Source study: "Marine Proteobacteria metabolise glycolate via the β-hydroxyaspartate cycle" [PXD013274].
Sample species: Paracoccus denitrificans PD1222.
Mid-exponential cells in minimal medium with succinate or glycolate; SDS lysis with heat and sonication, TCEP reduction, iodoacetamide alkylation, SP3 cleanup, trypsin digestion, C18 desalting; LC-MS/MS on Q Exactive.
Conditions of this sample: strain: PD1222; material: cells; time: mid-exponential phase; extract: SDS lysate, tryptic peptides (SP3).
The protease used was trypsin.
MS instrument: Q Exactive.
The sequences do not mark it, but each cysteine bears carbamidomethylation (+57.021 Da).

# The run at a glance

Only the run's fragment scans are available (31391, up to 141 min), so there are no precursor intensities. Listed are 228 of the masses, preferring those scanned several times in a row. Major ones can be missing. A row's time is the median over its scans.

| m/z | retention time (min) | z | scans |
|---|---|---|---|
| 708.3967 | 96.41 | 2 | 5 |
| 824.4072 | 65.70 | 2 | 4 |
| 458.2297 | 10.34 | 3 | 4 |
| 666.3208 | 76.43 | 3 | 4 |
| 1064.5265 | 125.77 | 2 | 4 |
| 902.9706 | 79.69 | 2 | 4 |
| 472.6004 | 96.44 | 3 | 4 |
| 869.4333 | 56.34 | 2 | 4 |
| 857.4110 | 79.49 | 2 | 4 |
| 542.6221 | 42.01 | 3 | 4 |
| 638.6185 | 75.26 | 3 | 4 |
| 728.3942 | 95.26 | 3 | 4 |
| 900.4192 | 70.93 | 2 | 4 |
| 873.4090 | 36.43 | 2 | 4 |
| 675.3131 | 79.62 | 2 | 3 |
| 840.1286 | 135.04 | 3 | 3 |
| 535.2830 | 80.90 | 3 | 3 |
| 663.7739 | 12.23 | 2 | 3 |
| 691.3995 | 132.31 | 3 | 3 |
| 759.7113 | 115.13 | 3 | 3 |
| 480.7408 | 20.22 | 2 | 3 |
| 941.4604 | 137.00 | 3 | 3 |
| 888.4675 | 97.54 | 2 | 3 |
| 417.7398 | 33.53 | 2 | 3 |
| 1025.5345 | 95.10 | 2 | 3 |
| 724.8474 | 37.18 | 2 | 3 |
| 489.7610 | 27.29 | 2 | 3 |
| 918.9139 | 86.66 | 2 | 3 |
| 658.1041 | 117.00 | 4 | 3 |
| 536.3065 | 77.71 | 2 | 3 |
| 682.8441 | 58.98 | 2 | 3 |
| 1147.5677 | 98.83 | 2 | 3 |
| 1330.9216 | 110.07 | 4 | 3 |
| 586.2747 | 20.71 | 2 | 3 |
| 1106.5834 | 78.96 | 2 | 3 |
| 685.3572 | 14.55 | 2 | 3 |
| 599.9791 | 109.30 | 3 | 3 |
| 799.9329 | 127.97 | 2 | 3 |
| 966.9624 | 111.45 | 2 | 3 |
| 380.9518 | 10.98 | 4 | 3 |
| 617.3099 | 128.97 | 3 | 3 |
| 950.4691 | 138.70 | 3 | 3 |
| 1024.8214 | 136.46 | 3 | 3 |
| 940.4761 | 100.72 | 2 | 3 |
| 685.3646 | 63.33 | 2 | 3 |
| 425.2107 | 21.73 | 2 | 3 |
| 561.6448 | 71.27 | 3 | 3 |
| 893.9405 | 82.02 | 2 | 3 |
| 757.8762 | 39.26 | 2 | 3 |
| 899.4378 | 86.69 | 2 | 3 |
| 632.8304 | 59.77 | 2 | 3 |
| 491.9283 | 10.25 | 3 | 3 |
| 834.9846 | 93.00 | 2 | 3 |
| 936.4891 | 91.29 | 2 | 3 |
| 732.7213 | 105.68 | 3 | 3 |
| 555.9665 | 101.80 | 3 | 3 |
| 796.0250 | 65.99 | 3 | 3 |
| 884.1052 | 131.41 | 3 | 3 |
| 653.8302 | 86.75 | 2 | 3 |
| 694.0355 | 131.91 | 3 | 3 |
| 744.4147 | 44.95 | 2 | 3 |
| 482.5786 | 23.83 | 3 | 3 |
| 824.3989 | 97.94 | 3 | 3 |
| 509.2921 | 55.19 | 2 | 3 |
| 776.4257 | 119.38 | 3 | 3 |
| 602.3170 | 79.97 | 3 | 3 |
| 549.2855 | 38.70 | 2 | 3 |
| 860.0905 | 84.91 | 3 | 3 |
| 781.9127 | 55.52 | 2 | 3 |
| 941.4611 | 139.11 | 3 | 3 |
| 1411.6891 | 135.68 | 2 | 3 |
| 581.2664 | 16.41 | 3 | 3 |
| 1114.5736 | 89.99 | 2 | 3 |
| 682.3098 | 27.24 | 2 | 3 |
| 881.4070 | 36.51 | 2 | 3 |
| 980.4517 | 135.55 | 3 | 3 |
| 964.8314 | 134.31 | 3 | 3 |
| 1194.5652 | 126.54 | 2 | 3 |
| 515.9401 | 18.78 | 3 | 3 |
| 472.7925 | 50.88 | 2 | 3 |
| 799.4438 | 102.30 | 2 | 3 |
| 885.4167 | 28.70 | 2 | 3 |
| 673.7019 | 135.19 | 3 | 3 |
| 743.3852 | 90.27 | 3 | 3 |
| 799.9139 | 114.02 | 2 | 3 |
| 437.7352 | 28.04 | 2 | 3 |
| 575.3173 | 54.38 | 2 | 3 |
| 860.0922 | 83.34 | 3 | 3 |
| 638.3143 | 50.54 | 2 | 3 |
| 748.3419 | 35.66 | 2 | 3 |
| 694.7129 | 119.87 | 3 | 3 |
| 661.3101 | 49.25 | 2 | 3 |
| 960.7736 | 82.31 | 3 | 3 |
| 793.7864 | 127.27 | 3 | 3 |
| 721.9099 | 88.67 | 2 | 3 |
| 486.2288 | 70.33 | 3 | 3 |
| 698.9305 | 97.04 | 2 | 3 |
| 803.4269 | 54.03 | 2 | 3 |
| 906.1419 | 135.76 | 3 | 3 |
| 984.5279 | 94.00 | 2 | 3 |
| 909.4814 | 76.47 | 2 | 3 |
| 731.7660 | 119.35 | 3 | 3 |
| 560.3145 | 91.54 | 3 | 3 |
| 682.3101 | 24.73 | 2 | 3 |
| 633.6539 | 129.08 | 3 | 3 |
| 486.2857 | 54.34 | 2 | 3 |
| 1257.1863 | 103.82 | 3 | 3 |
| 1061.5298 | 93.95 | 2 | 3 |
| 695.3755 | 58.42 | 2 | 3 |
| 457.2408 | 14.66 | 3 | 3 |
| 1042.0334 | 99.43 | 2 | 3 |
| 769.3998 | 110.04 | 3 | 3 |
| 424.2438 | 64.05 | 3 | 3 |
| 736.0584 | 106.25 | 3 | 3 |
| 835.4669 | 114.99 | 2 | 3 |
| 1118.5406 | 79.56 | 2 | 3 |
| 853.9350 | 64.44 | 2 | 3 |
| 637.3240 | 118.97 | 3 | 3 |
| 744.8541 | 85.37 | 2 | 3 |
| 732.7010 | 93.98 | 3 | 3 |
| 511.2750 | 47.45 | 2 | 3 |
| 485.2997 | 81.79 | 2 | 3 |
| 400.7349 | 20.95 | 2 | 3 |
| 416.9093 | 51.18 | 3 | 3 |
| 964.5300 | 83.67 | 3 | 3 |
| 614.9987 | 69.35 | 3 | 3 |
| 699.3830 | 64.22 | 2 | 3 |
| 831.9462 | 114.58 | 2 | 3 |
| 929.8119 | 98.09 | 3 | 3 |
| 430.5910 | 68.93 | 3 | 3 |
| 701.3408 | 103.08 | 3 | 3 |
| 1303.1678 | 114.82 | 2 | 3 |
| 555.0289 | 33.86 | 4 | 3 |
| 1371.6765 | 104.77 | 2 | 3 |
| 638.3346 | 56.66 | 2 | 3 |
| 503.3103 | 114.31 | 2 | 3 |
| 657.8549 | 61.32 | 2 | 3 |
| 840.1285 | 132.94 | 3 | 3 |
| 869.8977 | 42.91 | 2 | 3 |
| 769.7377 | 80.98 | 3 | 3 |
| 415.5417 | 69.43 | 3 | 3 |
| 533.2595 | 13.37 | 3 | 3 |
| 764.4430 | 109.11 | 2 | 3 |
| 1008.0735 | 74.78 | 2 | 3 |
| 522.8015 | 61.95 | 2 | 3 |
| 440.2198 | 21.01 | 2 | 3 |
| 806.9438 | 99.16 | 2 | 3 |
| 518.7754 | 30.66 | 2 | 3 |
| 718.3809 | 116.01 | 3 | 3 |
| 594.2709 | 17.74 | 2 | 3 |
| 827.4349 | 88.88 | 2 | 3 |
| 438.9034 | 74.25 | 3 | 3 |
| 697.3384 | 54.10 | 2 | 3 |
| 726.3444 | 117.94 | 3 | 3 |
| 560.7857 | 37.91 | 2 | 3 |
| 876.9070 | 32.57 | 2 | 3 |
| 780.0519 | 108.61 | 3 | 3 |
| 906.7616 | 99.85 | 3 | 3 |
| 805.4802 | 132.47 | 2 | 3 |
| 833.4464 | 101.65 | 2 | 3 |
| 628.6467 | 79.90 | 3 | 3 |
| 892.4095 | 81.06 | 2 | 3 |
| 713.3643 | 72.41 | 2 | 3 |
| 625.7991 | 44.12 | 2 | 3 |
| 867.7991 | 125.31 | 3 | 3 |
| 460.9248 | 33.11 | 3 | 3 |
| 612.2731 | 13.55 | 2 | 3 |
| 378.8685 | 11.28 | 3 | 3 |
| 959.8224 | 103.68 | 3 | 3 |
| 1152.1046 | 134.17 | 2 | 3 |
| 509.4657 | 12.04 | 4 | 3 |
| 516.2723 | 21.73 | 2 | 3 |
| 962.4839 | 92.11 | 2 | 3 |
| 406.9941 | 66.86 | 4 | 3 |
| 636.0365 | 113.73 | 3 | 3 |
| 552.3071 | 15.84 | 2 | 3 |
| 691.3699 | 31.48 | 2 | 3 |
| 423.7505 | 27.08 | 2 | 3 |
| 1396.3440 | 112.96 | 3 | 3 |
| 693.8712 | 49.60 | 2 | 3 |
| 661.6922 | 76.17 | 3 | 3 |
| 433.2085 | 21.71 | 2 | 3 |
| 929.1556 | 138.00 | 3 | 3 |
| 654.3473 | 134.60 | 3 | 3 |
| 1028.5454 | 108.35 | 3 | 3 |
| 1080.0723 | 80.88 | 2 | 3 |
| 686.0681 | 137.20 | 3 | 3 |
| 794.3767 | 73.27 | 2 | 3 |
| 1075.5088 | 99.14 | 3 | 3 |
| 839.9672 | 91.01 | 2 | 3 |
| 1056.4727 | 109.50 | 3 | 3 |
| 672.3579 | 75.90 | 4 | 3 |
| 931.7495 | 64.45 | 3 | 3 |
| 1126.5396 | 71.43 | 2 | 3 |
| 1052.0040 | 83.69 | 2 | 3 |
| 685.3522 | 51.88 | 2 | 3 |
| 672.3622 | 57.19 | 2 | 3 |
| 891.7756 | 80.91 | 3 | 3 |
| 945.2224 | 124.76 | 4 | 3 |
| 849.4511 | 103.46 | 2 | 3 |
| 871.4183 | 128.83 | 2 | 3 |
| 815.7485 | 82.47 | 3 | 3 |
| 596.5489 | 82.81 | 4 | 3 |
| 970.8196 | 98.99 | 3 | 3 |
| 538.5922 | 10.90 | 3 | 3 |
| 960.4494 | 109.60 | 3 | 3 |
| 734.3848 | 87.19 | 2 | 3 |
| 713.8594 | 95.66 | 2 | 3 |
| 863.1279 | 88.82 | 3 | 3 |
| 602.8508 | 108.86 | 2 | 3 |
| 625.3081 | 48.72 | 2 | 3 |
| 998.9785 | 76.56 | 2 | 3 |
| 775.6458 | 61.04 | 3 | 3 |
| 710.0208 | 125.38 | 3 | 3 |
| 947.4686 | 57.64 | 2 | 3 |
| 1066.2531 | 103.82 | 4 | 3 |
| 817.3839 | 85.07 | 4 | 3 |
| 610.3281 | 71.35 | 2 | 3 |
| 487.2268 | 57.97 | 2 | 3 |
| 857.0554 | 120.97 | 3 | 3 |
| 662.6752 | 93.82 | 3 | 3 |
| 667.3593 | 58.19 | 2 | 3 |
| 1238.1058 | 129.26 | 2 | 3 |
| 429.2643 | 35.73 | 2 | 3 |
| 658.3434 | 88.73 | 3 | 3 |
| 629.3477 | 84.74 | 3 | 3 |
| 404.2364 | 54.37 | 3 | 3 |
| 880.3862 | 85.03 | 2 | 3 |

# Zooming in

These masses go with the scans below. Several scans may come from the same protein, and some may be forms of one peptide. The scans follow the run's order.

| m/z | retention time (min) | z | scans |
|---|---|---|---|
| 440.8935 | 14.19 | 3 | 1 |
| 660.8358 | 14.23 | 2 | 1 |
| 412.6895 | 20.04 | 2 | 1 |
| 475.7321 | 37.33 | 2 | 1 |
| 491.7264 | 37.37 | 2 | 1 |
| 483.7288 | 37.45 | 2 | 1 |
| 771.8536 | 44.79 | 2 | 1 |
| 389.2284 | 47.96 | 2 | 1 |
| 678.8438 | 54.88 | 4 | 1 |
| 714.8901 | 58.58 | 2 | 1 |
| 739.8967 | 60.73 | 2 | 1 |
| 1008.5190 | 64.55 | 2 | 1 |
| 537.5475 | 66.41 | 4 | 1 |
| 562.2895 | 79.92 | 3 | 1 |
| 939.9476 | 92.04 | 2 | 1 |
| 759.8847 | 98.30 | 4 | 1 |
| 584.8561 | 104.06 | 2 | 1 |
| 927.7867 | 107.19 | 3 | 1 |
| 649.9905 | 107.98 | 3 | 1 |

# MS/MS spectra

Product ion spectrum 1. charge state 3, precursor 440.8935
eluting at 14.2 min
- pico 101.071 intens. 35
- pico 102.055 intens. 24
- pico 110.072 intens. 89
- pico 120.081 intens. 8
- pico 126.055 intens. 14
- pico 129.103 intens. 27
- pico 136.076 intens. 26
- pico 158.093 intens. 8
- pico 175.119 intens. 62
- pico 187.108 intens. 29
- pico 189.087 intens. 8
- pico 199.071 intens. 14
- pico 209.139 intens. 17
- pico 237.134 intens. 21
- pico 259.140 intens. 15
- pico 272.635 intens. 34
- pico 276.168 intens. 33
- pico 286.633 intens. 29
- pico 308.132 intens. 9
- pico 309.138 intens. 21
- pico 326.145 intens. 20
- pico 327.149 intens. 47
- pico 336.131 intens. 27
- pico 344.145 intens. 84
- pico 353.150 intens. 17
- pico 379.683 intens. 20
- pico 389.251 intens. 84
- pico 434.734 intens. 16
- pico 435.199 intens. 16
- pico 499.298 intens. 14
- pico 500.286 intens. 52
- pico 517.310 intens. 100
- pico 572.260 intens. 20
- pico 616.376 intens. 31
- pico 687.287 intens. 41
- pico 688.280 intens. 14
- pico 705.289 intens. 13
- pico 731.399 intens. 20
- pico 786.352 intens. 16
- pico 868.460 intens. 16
Interpretation: ESHVHDVQITR (prob. 99%)
Peak identities: 517.310 [y4], 110.072 [H immonium], 389.251 [y3], 344.145 [b6-H2O 2+], 175.119 [y1], 500.286 [y4-NH3], 687.287 [b6-H2O], 101.071 [Q immonium], 276.168 [y2], 616.376 [y5], 286.633 [b5-H2O 2+], 336.131 [b3-H2O], 102.055 [a1], 237.134 [internal HV], 326.145 [a3], 572.260 [b5-H2O], 731.399 [y6], 209.139 [internal HV-CO], 353.150 [b6 2+], 868.460 [y7], 786.352 [b7-H2O], 435.199 [b4-H2O], 434.734 [y7 2+], 259.140 [y2-NH3], 499.298 [y4-H2O], 199.071 [b2-H2O], 705.289 [b6], 189.087 [a2], 158.093 [y1-NH3]

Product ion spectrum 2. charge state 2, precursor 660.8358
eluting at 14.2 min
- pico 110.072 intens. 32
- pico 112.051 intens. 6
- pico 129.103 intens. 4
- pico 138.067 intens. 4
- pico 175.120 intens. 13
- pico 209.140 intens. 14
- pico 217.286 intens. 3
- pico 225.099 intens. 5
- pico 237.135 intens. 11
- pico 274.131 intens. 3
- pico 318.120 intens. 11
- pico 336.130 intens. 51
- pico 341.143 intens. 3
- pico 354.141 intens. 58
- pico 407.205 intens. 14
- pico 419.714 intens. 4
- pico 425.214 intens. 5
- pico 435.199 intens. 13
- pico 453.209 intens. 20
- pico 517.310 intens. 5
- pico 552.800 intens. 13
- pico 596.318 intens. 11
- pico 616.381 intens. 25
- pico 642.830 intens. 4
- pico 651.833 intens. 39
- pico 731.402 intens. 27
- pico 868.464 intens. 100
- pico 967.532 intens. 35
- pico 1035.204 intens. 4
The same neutral mass as scan 1, in a different charge state and at about the same time. Recurring here: scan 1's y1, y4, y5, y6 and y7.
Interpretation: ESHVHDVQITR (prob. 99%)
Peak identities: 868.464 [y7], 354.141 [b3], 336.130 [b3-H2O], 651.833 [parent-H2O 2+], 967.532 [y8], 110.072 [H immonium], 731.402 [y6], 616.381 [y5], 453.209 [b4], 209.140 [internal HV-CO], 175.120 [y1], 435.199 [b4-H2O], 552.800 [y9 2+], 596.318 [y10 2+], 237.135 [internal HV], 225.099 [internal SH], 425.214 [a4], 517.310 [y4]

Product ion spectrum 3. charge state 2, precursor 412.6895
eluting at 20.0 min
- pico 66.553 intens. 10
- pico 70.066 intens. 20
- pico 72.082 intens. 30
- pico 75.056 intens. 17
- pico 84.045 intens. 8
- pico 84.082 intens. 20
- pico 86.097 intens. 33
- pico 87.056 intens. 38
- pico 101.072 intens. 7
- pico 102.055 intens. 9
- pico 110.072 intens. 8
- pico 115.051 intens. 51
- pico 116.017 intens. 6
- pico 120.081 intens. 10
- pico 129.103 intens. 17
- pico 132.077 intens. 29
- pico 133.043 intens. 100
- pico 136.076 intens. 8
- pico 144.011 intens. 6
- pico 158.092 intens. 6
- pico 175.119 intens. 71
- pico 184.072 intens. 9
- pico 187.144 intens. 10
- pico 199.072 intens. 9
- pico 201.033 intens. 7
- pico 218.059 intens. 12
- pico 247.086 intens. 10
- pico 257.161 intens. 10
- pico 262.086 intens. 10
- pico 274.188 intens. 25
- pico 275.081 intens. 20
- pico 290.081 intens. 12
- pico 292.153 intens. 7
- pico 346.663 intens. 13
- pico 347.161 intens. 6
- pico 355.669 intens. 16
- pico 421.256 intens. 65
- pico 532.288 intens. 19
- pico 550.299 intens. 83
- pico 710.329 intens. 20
Interpretation: GGCEFVR (prob. 99%)
Peak identities: 133.043 [C(cam) immonium], 550.299 [y4], 175.119 [y1], 421.256 [y3], 115.051 [b2], 87.056 [a2], 72.082 [V immonium], 274.188 [y2], 710.329 [y5], 275.081 [b3], 532.288 [y4-H2O], 355.669 [y5 2+], 346.663 [y5-H2O 2+], 218.059 [internal GC], 290.081 [internal CE], 262.086 [internal CE-CO], 247.086 [a3], 257.161 [y2-NH3], 120.081 [F immonium], 102.055 [E immonium], 84.045 [E-H2O immonium], 158.092 [y1-NH3]

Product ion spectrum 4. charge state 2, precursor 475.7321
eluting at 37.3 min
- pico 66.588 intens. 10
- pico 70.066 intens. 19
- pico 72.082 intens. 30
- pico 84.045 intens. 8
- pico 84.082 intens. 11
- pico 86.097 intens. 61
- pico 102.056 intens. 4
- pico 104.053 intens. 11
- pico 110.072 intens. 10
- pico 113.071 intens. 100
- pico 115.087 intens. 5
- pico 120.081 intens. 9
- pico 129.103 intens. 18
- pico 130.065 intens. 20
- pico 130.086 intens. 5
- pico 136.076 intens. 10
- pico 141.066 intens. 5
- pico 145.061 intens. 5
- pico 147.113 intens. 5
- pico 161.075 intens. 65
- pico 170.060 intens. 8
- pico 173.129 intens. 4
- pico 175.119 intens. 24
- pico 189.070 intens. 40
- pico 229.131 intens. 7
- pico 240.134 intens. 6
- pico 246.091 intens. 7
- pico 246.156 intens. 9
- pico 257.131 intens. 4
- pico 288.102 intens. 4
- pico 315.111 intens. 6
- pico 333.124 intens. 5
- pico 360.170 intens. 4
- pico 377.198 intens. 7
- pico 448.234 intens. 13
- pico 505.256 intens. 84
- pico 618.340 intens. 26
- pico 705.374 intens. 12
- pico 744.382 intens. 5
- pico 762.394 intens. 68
Interpretation: GMGSLGAMAR (prob. 99%)
Peak identities: 505.256 [y5], 762.394 [y8], 161.075 [a2], 86.097 [L/I immonium], 189.070 [b2], 618.340 [y6], 175.119 [y1], 448.234 [y4], 705.374 [y7], 104.053 [M immonium], 246.156 [y2], 229.131 [y2-NH3], 246.091 [b3], 377.198 [y3], 315.111 [b4-H2O], 145.061 [internal GS], 333.124 [b4], 744.382 [y8-H2O], 360.170 [y3-NH3]

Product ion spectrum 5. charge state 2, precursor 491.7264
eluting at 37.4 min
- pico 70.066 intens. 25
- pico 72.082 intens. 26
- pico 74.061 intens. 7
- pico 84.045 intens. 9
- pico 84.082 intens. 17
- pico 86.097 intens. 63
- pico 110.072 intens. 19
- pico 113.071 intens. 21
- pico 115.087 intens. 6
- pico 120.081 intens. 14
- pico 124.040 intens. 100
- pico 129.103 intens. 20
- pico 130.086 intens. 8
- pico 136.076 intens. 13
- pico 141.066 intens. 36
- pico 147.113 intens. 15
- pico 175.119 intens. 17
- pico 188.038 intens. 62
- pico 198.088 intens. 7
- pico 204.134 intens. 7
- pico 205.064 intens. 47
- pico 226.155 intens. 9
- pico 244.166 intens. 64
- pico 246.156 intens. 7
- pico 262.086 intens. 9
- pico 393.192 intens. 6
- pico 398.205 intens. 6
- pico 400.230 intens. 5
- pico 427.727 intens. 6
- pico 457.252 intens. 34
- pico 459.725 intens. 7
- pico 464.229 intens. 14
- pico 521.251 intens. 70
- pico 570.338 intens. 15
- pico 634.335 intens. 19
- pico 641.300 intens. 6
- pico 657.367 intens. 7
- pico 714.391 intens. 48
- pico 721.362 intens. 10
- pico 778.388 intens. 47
Interpretation: GM(+15.99)GSLGAM(+15.99)AR (prob. 99%)
Peak identities: 521.251 [y5], 86.097 [L/I immonium], 714.391 [y8-CH4SO], 205.064 [b2], 778.388 [y8], 141.066 [b2-CH4SO], 457.252 [y5-CH4SO], 634.335 [y6], 175.119 [y1], 570.338 [y6-CH4SO], 464.229 [y4], 721.362 [y7], 262.086 [b3], 459.725 [parent-CH4SO 2+], 198.088 [b3-CH4SO], 657.367 [y7-CH4SO], 246.156 [y2], 398.205 [b5-CH4SO], 393.192 [y3], 400.230 [y4-CH4SO]

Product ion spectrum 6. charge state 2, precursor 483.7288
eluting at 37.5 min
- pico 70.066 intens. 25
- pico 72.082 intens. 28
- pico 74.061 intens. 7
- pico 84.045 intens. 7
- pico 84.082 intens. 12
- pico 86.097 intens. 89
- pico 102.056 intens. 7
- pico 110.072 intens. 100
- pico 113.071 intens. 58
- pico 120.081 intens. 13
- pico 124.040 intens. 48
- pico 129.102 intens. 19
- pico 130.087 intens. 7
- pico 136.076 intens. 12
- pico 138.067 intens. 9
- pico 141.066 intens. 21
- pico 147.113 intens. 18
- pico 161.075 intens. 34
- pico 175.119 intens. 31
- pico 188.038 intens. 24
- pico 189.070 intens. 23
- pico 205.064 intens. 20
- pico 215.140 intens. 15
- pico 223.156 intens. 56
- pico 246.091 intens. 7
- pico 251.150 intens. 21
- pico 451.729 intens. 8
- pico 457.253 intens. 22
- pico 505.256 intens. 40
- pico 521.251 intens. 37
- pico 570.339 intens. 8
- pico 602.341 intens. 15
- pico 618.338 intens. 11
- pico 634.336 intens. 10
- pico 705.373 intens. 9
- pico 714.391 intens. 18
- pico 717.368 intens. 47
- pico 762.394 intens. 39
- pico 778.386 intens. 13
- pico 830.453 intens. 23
Compared with scan 5, the neutral mass is about 16.00 Da lighter. The peaks in common include that scan's b2 and y1. Moved by the same mass: that scan's y5 to 505.256, y6 to 618.338, y7 to 705.373, y8 to 762.394.
Interpretation: GM(+15.99)GSLGAMAR (prob. 95%)
Peak identities: 86.097 [L/I immonium], 505.256 [y5], 762.394 [y8], 175.119 [y1], 141.066 [b2-CH4SO], 205.064 [b2], 618.338 [y6], 705.373 [y7], 451.729 [parent-CH4SO 2+]

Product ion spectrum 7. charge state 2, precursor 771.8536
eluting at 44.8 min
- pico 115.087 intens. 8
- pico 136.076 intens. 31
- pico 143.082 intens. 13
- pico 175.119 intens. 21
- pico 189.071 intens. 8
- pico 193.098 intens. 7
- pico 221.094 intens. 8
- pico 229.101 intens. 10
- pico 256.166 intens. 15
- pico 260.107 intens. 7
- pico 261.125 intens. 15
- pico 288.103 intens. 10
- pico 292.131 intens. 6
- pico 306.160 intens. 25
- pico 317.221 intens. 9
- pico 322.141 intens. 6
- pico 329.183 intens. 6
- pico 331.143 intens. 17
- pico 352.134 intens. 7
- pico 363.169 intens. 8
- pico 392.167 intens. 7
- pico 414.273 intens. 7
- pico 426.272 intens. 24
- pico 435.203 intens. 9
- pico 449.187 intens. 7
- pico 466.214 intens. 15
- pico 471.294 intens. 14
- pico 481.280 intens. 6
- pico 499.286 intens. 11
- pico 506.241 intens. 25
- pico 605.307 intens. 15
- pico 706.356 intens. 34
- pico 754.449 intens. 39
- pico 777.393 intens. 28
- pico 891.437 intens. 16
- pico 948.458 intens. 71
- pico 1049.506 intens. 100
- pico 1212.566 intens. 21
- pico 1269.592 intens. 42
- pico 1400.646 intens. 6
Interpretation: AAMGYTGNATVAEMR (prob. 99%)
Peak identities: 1049.506 [y10], 948.458 [y9], 1269.592 [y12], 706.356 [y6], 136.076 [Y immonium], 777.393 [y7], 306.160 [y2], 506.241 [y4], 175.119 [y1], 1212.566 [y11], 331.143 [b4], 891.437 [y8], 605.307 [y5], 143.082 [b2], 435.203 [y3], 189.071 [internal MG], 115.087 [a2], 221.094 [internal GY], 260.107 [internal AMG], 193.098 [internal GY-CO], 352.134 [internal MGY], 322.141 [internal GYT]

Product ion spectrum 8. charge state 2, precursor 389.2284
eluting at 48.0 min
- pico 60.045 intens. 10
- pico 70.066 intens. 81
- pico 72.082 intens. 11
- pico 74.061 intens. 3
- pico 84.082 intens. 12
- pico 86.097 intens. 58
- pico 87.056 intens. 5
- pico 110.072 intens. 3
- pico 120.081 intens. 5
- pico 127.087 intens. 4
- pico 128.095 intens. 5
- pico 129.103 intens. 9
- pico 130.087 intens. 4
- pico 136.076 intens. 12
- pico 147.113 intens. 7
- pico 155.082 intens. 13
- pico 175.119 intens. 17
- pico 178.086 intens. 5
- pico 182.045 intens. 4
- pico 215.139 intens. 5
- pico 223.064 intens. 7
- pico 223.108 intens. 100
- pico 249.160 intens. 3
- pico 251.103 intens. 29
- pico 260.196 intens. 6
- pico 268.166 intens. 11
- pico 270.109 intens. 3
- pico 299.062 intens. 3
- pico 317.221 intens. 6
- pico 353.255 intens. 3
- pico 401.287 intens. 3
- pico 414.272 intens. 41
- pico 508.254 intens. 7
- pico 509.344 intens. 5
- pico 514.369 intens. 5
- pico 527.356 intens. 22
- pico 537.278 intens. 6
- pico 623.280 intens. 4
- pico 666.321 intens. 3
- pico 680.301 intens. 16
Interpretation: SYLPGLK (prob. 99%)
Peak identities: 223.108 [a2], 70.066 [P immonium], 86.097 [L/I immonium], 414.272 [y4], 251.103 [b2], 527.356 [y5], 155.082 [internal PG], 136.076 [Y immonium], 84.082 [K-NH3 immonium], 268.166 [internal LPG], 60.045 [a1], 129.103 [y1-H2O], 147.113 [y1], 317.221 [y3], 260.196 [y2], 130.087 [y1-NH3], 127.087 [internal PG-CO]

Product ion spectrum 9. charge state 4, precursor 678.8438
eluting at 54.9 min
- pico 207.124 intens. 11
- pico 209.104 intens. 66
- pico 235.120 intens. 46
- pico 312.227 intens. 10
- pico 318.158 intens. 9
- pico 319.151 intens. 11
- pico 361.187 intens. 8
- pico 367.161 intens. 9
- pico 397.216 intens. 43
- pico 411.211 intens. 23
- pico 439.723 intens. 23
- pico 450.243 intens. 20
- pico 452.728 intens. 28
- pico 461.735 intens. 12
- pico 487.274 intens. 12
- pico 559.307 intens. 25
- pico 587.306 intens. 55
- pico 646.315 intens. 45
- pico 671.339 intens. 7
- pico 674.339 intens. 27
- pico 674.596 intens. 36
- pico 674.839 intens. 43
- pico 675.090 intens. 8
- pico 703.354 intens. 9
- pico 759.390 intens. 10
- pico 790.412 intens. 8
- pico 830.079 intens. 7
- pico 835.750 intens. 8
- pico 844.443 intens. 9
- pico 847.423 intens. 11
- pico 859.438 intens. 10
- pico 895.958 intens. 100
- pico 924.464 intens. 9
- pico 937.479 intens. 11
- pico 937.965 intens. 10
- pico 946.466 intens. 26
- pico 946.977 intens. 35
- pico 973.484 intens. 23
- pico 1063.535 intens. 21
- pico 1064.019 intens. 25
Interpretation: HAQLHPHTPNTFASAESLREELAR (prob. 90%)
Peak identities: 895.958 [y16 2+], 209.104 [b2], 587.306 [b5], 235.120 [internal HP], 674.596 [parent-NH3 4+], 452.728 [b8-H2O 2+], 674.339 [parent-H2O 4+], 946.466 [y17 2+], 559.307 [a5], 411.211 [b7 2+], 1063.535 [y19 2+], 450.243 [b4], 461.735 [b8 2+], 487.274 [y8 2+], 207.124 [internal HP-CO], 937.479 [y17-H2O 2+], 847.423 [y15 2+], 319.151 [b3-H2O], 937.965 [y17-NH3 2+], 790.412 [y14 2+]

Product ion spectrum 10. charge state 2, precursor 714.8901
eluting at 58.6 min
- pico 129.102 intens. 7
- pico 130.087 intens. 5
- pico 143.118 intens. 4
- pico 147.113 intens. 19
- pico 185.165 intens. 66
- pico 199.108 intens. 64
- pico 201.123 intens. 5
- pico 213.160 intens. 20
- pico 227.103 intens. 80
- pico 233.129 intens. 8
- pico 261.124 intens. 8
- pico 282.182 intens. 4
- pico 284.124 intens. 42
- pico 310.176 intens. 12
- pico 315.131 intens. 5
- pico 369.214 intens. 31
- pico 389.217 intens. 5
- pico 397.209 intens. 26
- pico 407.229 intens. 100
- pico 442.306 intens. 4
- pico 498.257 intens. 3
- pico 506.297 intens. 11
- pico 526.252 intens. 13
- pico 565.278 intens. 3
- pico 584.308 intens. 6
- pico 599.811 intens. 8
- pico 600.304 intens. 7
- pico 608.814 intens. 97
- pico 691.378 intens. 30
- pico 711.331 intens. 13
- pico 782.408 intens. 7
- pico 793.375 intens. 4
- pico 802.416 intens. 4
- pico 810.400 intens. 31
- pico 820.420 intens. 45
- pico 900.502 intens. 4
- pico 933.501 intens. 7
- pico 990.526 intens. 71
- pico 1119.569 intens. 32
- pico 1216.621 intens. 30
Interpretation: LVPEGIEGQVPYK (prob. 99%)
Peak identities: 407.229 [y3], 608.814 [y11 2+], 227.103 [internal PE], 990.526 [y9], 185.165 [a2], 199.108 [internal PE-CO], 820.420 [y7], 284.124 [internal PEG], 1119.569 [y10], 691.378 [y6], 1216.621 [y11], 397.209 [internal PEGI], 213.160 [b2], 147.113 [y1], 526.252 [internal PEGIE], 310.176 [y2], 506.297 [y4], 233.129 [internal PY-CO], 261.124 [internal PY], 599.811 [y11-H2O 2+], 129.102 [y1-H2O], 933.501 [y8], 600.304 [y11-NH3 2+], 130.087 [y1-NH3], 315.131 [internal EGQ], 389.217 [y3-H2O], 802.416 [y7-H2O]

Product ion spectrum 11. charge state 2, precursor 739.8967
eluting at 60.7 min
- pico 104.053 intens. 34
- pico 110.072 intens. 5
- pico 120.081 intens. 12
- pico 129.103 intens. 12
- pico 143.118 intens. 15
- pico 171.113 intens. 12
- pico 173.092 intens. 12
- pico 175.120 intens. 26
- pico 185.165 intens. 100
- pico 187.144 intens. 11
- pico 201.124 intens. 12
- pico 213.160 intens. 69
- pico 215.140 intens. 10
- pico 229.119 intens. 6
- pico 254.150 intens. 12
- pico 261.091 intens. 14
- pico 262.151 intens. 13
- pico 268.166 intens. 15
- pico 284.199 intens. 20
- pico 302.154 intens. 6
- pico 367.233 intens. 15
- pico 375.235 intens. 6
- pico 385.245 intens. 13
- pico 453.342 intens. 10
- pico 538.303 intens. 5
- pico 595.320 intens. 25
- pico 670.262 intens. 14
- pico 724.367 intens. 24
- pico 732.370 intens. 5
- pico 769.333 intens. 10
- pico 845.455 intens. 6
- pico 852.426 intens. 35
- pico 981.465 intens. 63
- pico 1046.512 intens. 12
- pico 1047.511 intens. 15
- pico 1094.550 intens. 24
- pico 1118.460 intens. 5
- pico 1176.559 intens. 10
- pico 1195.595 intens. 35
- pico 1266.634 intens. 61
Interpretation: LVATLEQEGYLSR (prob. 99%)
Peak identities: 185.165 [a2], 213.160 [b2], 981.465 [y8], 1266.634 [y11], 1195.595 [y10], 852.426 [y7], 175.120 [y1], 595.320 [y5], 724.367 [y6], 1094.550 [y9], 284.199 [b3], 143.118 [internal VA-CO], 367.233 [b4-H2O], 385.245 [b4], 262.151 [y2], 173.092 [internal AT], 171.113 [internal VA], 201.124 [internal LS], 187.144 [internal TL-CO], 215.140 [internal TL], 375.235 [y3], 538.303 [y4]

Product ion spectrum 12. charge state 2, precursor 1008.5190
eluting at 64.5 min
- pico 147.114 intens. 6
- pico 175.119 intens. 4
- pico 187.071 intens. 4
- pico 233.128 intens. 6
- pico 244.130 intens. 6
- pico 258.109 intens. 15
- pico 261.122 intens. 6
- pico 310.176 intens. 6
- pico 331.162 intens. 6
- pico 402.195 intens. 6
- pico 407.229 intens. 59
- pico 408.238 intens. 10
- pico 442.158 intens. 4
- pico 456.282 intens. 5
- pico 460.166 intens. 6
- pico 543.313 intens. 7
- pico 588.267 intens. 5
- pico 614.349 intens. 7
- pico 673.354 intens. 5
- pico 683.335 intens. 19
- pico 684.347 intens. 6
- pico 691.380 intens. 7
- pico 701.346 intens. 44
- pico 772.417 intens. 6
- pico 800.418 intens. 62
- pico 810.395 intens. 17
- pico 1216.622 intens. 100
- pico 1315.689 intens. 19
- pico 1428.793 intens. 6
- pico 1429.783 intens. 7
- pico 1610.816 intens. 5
Relative to scan 10, this peptide measures about 587.26 Da heavier. The peaks in common include scan 10's y1, y2, y3, y6 and y11. Moved by the same mass: scan 10's b2 to 800.418 (b8 here).
Interpretation: DAASDKLVPEGIEGQVPYK (prob. 99%)
Peak identities: 1216.622 [y11], 800.418 [b8], 407.229 [y3], 701.346 [b7], 683.335 [b7-H2O], 1315.689 [y12], 258.109 [b3], 691.380 [y6], 233.128 [internal PY-CO], 310.176 [y2], 772.417 [a8], 244.130 [internal DK], 460.166 [b5], 261.122 [internal PY], 1428.793 [y13], 331.162 [internal SDK], 147.114 [y1], 673.354 [a7], 588.267 [b6], 456.282 [internal DKLV], 442.158 [b5-H2O], 187.071 [b2]

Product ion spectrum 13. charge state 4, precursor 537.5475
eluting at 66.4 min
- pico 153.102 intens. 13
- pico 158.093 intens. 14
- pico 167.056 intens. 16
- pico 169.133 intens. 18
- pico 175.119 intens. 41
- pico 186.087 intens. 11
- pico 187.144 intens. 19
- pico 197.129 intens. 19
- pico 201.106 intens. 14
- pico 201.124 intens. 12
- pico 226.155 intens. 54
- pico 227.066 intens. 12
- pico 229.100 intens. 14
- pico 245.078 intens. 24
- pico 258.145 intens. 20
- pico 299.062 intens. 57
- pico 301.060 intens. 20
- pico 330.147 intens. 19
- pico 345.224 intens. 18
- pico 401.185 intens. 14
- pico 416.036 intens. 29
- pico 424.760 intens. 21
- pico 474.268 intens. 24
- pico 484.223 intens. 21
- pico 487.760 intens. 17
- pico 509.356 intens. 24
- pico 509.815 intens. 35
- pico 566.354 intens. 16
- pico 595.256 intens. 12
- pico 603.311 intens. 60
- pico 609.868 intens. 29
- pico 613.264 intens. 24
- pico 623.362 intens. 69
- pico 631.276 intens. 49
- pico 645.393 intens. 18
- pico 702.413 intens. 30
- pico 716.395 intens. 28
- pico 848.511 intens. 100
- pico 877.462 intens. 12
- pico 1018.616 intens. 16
Interpretation: PMTATEINASLGLPKPTIHR (prob. 99%)
Peak identities: 848.511 [y7], 623.362 [y5], 226.155 [internal PK], 631.276 [b6], 175.119 [y1], 509.815 [y9 2+], 702.413 [y13 2+], 609.868 [y11 2+], 716.395 [parent 3+], 613.264 [b6-H2O], 424.760 [y7 2+], 484.223 [b5-H2O], 258.145 [internal SLG], 330.147 [b3], 645.393 [y12 2+], 1018.616 [y9], 566.354 [y10 2+], 158.093 [y1-NH3], 229.100 [b2], 401.185 [b4], 201.106 [a2], 201.124 [internal SL], 186.087 [internal NA]

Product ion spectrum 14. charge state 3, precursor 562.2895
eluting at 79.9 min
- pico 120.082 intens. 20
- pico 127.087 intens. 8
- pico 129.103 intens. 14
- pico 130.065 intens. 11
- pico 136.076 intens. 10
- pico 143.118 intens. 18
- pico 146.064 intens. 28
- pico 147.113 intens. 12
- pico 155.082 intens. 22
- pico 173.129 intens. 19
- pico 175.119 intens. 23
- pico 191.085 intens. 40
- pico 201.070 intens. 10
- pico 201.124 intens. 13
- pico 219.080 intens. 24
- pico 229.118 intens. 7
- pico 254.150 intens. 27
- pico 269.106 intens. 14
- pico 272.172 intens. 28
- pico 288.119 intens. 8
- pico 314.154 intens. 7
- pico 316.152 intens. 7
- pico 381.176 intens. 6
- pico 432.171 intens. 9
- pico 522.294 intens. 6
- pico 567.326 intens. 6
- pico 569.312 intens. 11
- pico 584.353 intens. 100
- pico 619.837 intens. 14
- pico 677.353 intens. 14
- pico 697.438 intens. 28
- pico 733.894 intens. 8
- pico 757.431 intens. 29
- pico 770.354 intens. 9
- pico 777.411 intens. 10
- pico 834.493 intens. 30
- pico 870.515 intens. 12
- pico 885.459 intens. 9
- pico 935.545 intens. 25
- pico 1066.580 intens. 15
Interpretation: MSLDTAMTHLPALQR (prob. 99%)
Peak identities: 584.353 [y5], 191.085 [a2], 834.493 [y7], 697.438 [y6], 935.545 [y8], 219.080 [b2], 175.119 [y1], 173.129 [internal SL-CO], 1066.580 [y9], 619.837 [y11 2+], 677.353 [y12 2+], 201.124 [internal SL], 569.312 [y10 2+], 777.411 [y14 2+], 201.070 [b2-H2O], 733.894 [y13 2+], 288.119 [internal DTA], 314.154 [b3-H2O], 316.152 [internal SLD], 229.118 [internal LD], 567.326 [y5-NH3]

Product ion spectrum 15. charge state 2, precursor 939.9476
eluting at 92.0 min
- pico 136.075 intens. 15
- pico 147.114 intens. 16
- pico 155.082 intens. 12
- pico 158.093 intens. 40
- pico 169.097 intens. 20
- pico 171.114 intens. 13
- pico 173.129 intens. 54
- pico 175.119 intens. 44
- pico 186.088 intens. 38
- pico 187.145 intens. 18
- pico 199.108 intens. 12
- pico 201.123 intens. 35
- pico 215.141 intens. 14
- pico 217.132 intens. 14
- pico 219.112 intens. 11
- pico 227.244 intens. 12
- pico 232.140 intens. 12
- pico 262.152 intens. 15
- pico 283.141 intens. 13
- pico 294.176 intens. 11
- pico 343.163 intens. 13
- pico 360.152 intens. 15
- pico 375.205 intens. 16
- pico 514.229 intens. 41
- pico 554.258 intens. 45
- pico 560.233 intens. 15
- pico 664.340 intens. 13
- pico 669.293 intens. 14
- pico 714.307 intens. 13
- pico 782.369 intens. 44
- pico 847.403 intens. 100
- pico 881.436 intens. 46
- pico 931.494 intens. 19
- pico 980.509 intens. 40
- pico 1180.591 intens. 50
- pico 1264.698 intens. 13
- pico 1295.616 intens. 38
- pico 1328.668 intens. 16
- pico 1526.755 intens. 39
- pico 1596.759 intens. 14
Interpretation: NAPGPFDAEVVLDYESR (prob. 99%)
Peak identities: 847.403 [y15 2+], 1180.591 [y10], 881.436 [y7], 554.258 [y4], 175.119 [y1], 782.369 [y6], 514.229 [internal PGPFD], 158.093 [a2], 980.509 [y8], 1295.616 [y11], 186.088 [b2], 169.097 [internal AP], 262.152 [y2], 136.075 [Y immonium], 560.233 [internal PFDAE], 1596.759 [y14], 669.293 [y5], 283.141 [b3], 155.082 [internal PG]

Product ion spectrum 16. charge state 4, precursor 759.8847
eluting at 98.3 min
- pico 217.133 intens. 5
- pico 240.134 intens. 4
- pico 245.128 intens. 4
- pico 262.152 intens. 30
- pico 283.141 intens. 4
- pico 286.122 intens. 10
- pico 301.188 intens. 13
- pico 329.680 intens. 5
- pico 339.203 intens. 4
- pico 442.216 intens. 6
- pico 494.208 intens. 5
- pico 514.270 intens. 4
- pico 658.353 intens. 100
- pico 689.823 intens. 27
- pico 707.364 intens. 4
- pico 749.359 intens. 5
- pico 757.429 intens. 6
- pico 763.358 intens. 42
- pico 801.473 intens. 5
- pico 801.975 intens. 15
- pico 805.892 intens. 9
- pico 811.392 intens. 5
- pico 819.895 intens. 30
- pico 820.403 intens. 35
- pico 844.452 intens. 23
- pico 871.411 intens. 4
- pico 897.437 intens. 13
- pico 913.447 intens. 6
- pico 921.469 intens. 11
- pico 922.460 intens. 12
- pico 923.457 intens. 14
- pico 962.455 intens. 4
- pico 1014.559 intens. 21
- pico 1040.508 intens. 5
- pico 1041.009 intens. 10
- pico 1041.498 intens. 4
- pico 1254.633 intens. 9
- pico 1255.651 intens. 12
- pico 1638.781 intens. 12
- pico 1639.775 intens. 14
Interpretation: VREQGHAIDDQEFIPGMVGISVPALDSR (prob. 90%)
Peak identities: 658.353 [y6], 763.358 [b13 2+], 820.403 [b14 2+ 13C], 819.895 [b14 2+], 262.152 [y2], 689.823 [b12 2+], 844.452 [y8], 1014.559 [y10], 1639.775 [b14 13C], 1638.781 [b14], 286.122 [internal PGM], 1041.009 [b19 2+ 13C], 757.429 [y7], 442.216 [internal PGMVG], 811.392 [b14-NH3 2+], 1040.508 [b19 2+], 329.680 [y6 2+], 962.455 [b17 2+], 245.128 [y2-NH3], 707.364 [b6]

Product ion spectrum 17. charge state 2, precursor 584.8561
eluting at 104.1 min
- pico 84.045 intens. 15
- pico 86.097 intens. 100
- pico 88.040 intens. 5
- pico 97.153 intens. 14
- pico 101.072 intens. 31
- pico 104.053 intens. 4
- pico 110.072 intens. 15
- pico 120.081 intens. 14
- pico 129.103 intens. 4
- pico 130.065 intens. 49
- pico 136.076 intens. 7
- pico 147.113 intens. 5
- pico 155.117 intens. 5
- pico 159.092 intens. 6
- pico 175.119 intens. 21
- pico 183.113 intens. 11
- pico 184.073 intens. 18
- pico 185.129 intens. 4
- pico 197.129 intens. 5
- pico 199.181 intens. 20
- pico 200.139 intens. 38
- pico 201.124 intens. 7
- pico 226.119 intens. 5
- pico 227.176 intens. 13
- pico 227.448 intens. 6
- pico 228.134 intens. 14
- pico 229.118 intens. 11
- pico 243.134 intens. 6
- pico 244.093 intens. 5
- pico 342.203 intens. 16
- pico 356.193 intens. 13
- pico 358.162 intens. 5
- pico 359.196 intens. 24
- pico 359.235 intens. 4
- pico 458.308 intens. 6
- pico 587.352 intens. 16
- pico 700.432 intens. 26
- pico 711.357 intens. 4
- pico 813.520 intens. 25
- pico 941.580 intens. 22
Interpretation: NLQILEVLAR (prob. 99%)
Peak identities: 86.097 [L/I immonium], 200.139 [a2], 101.072 [Q immonium], 700.432 [y6], 813.520 [y7], 941.580 [y8], 175.119 [y1], 199.181 [internal IL-CO], 342.203 [internal LEV], 587.352 [y5], 84.045 [E-H2O immonium], 228.134 [b2], 356.193 [b3], 227.176 [internal IL], 229.118 [internal EV], 201.124 [internal EV-CO], 458.308 [y4], 243.134 [internal LE], 185.129 [internal LA]

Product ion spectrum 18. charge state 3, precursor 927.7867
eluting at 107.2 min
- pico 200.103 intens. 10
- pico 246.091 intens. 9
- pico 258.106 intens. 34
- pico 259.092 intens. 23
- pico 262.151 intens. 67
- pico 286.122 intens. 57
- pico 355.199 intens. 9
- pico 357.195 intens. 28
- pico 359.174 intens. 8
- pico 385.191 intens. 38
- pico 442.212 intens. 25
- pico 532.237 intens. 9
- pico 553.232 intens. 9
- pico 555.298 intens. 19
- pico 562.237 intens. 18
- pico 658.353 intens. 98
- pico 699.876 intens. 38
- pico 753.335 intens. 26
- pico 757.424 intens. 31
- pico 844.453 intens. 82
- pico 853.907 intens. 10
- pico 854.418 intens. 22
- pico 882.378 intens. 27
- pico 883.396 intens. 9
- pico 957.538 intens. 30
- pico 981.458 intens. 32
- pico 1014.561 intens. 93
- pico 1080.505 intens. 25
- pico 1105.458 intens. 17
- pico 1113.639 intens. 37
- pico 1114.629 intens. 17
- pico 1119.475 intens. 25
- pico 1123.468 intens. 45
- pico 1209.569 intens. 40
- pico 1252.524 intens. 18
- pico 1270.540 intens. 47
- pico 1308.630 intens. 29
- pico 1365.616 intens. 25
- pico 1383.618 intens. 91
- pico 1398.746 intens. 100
Against scan 16, this peptide measures about 255.17 Da lighter. Shared peaks include scan 16's y2, y6, y7, y8 and y10. Shifted by that mass, divided by the ion's charge: scan 16's b12 2+ to 562.237 (b10 2+ here), b14 to 1383.618 (b12 here).
Interpretation: EQGHAIDDQEFIPGMVGISVPALDSR (prob. 90%)
Peak identities: 1398.746 [y14], 658.353 [y6], 1014.561 [y10], 1383.618 [b12], 844.453 [y8], 262.151 [y2], 286.122 [internal PGM], 1270.540 [b11], 1123.468 [b10], 699.876 [y14 2+], 385.191 [internal PGMV], 1113.639 [y11], 258.106 [b2], 757.424 [y7], 957.538 [y9], 1365.616 [b12-H2O], 442.212 [internal PGMVG], 555.298 [internal PGMVGI], 1252.524 [b11-H2O], 562.237 [b10 2+], 1105.458 [b10-H2O], 355.199 [internal SVPA], 553.232 [b10-H2O 2+]

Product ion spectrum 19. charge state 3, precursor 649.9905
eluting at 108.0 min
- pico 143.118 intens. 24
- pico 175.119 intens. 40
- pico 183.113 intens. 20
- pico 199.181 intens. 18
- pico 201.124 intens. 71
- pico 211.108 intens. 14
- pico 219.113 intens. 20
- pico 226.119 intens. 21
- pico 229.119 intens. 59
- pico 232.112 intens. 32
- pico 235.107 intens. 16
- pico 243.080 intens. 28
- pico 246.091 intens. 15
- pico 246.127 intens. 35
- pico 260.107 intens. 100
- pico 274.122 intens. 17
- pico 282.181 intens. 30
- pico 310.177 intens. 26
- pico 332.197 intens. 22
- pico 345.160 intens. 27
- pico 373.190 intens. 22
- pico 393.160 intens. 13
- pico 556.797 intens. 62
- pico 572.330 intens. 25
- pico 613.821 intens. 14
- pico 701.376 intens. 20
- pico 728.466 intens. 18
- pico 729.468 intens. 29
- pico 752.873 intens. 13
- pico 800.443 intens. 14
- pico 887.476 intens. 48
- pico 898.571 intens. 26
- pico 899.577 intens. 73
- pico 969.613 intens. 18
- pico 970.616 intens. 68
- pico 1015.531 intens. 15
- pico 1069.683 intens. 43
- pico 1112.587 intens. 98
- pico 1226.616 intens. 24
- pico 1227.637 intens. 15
Interpretation: VCLAFMNPQSVEHFLR (prob. 99%)
Peak identities: 260.107 [b2], 1112.587 [y9], 201.124 [internal VE-CO], 556.797 [y9 2+], 229.119 [internal VE], 887.476 [y7], 175.119 [y1], 246.127 [internal CL-CO], 232.112 [a2], 345.160 [internal CLA], 572.330 [y4], 332.197 [internal LAF], 373.190 [b3], 226.119 [internal PQ], 701.376 [y5], 219.113 [internal AF], 274.122 [internal CL], 246.091 [internal MN], 1015.531 [y8], 211.108 [internal VE-H2O], 800.443 [y6], 613.821 [y10 2+], 752.873 [y12 2+], 393.160 [internal FMN]

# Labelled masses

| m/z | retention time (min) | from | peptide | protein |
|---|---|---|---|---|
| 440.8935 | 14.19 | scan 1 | ESHVHDVQITR | guaB |
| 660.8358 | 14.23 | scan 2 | ESHVHDVQITR | guaB |
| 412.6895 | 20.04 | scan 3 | GGCEFVR | guaB |
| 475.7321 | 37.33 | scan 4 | GMGSLGAMAR | guaB |
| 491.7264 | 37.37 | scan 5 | GM(+15.99)GSLGAM(+15.99)AR | guaB |
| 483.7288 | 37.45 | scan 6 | GM(+15.99)GSLGAMAR | guaB |
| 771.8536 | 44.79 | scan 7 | AAMGYTGNATVAEMR | guaB |
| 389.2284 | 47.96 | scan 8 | SYLPGLK | Transcriptional regulator, IclR family (A1BAF3) |
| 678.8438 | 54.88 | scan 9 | HAQLHPHTPNTFASAESLREELAR | Transcriptional regulator, IclR family (A1BAF3) |
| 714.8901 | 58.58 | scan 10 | LVPEGIEGQVPYK | guaB |
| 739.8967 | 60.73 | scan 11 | LVATLEQEGYLSR | Transcriptional regulator, IclR family (A1BAF3) |
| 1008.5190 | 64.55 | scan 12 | DAASDKLVPEGIEGQVPYK | guaB |
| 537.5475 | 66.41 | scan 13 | PMTATEINASLGLPKPTIHR | Transcriptional regulator, IclR family (A1BAF3) |
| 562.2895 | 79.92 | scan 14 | MSLDTAMTHLPALQR | Transcriptional regulator, IclR family (A1BAF3) |
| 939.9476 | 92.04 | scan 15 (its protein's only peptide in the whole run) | NAPGPFDAEVVLDYESR | ureE (rests on one peptide) |
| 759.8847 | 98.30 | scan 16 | VREQGHAIDDQEFIPGMVGISVPALDSR | Transcriptional regulator, IclR family (A1BAF3) |
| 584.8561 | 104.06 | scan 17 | NLQILEVLAR | Transcriptional regulator, IclR family (A1BAF3) |
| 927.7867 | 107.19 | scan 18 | EQGHAIDDQEFIPGMVGISVPALDSR | Transcriptional regulator, IclR family (A1BAF3) |
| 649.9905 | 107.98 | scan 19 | VCLAFMNPQSVEHFLR | Transcriptional regulator, IclR family (A1BAF3) |

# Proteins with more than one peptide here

- Scans 1, 2, 3, 4, 5, 6, 7, 10 and 12: 6 peptides of Inosine-5'-monophosphate dehydrogenase (guaB, A1AZL0). These scans cover residues 382-391, 401-419, 435-456 and 464-474 of its 482 residues.
- Scans 8, 9, 11, 13, 14, 16, 17, 18 and 19: 9 peptides of Transcriptional regulator, IclR family (Pden_4433, A1BAF3). These scans cover residues 16-25, 29-61, 67-73, 148-215 and 231-245 of its 254 residues.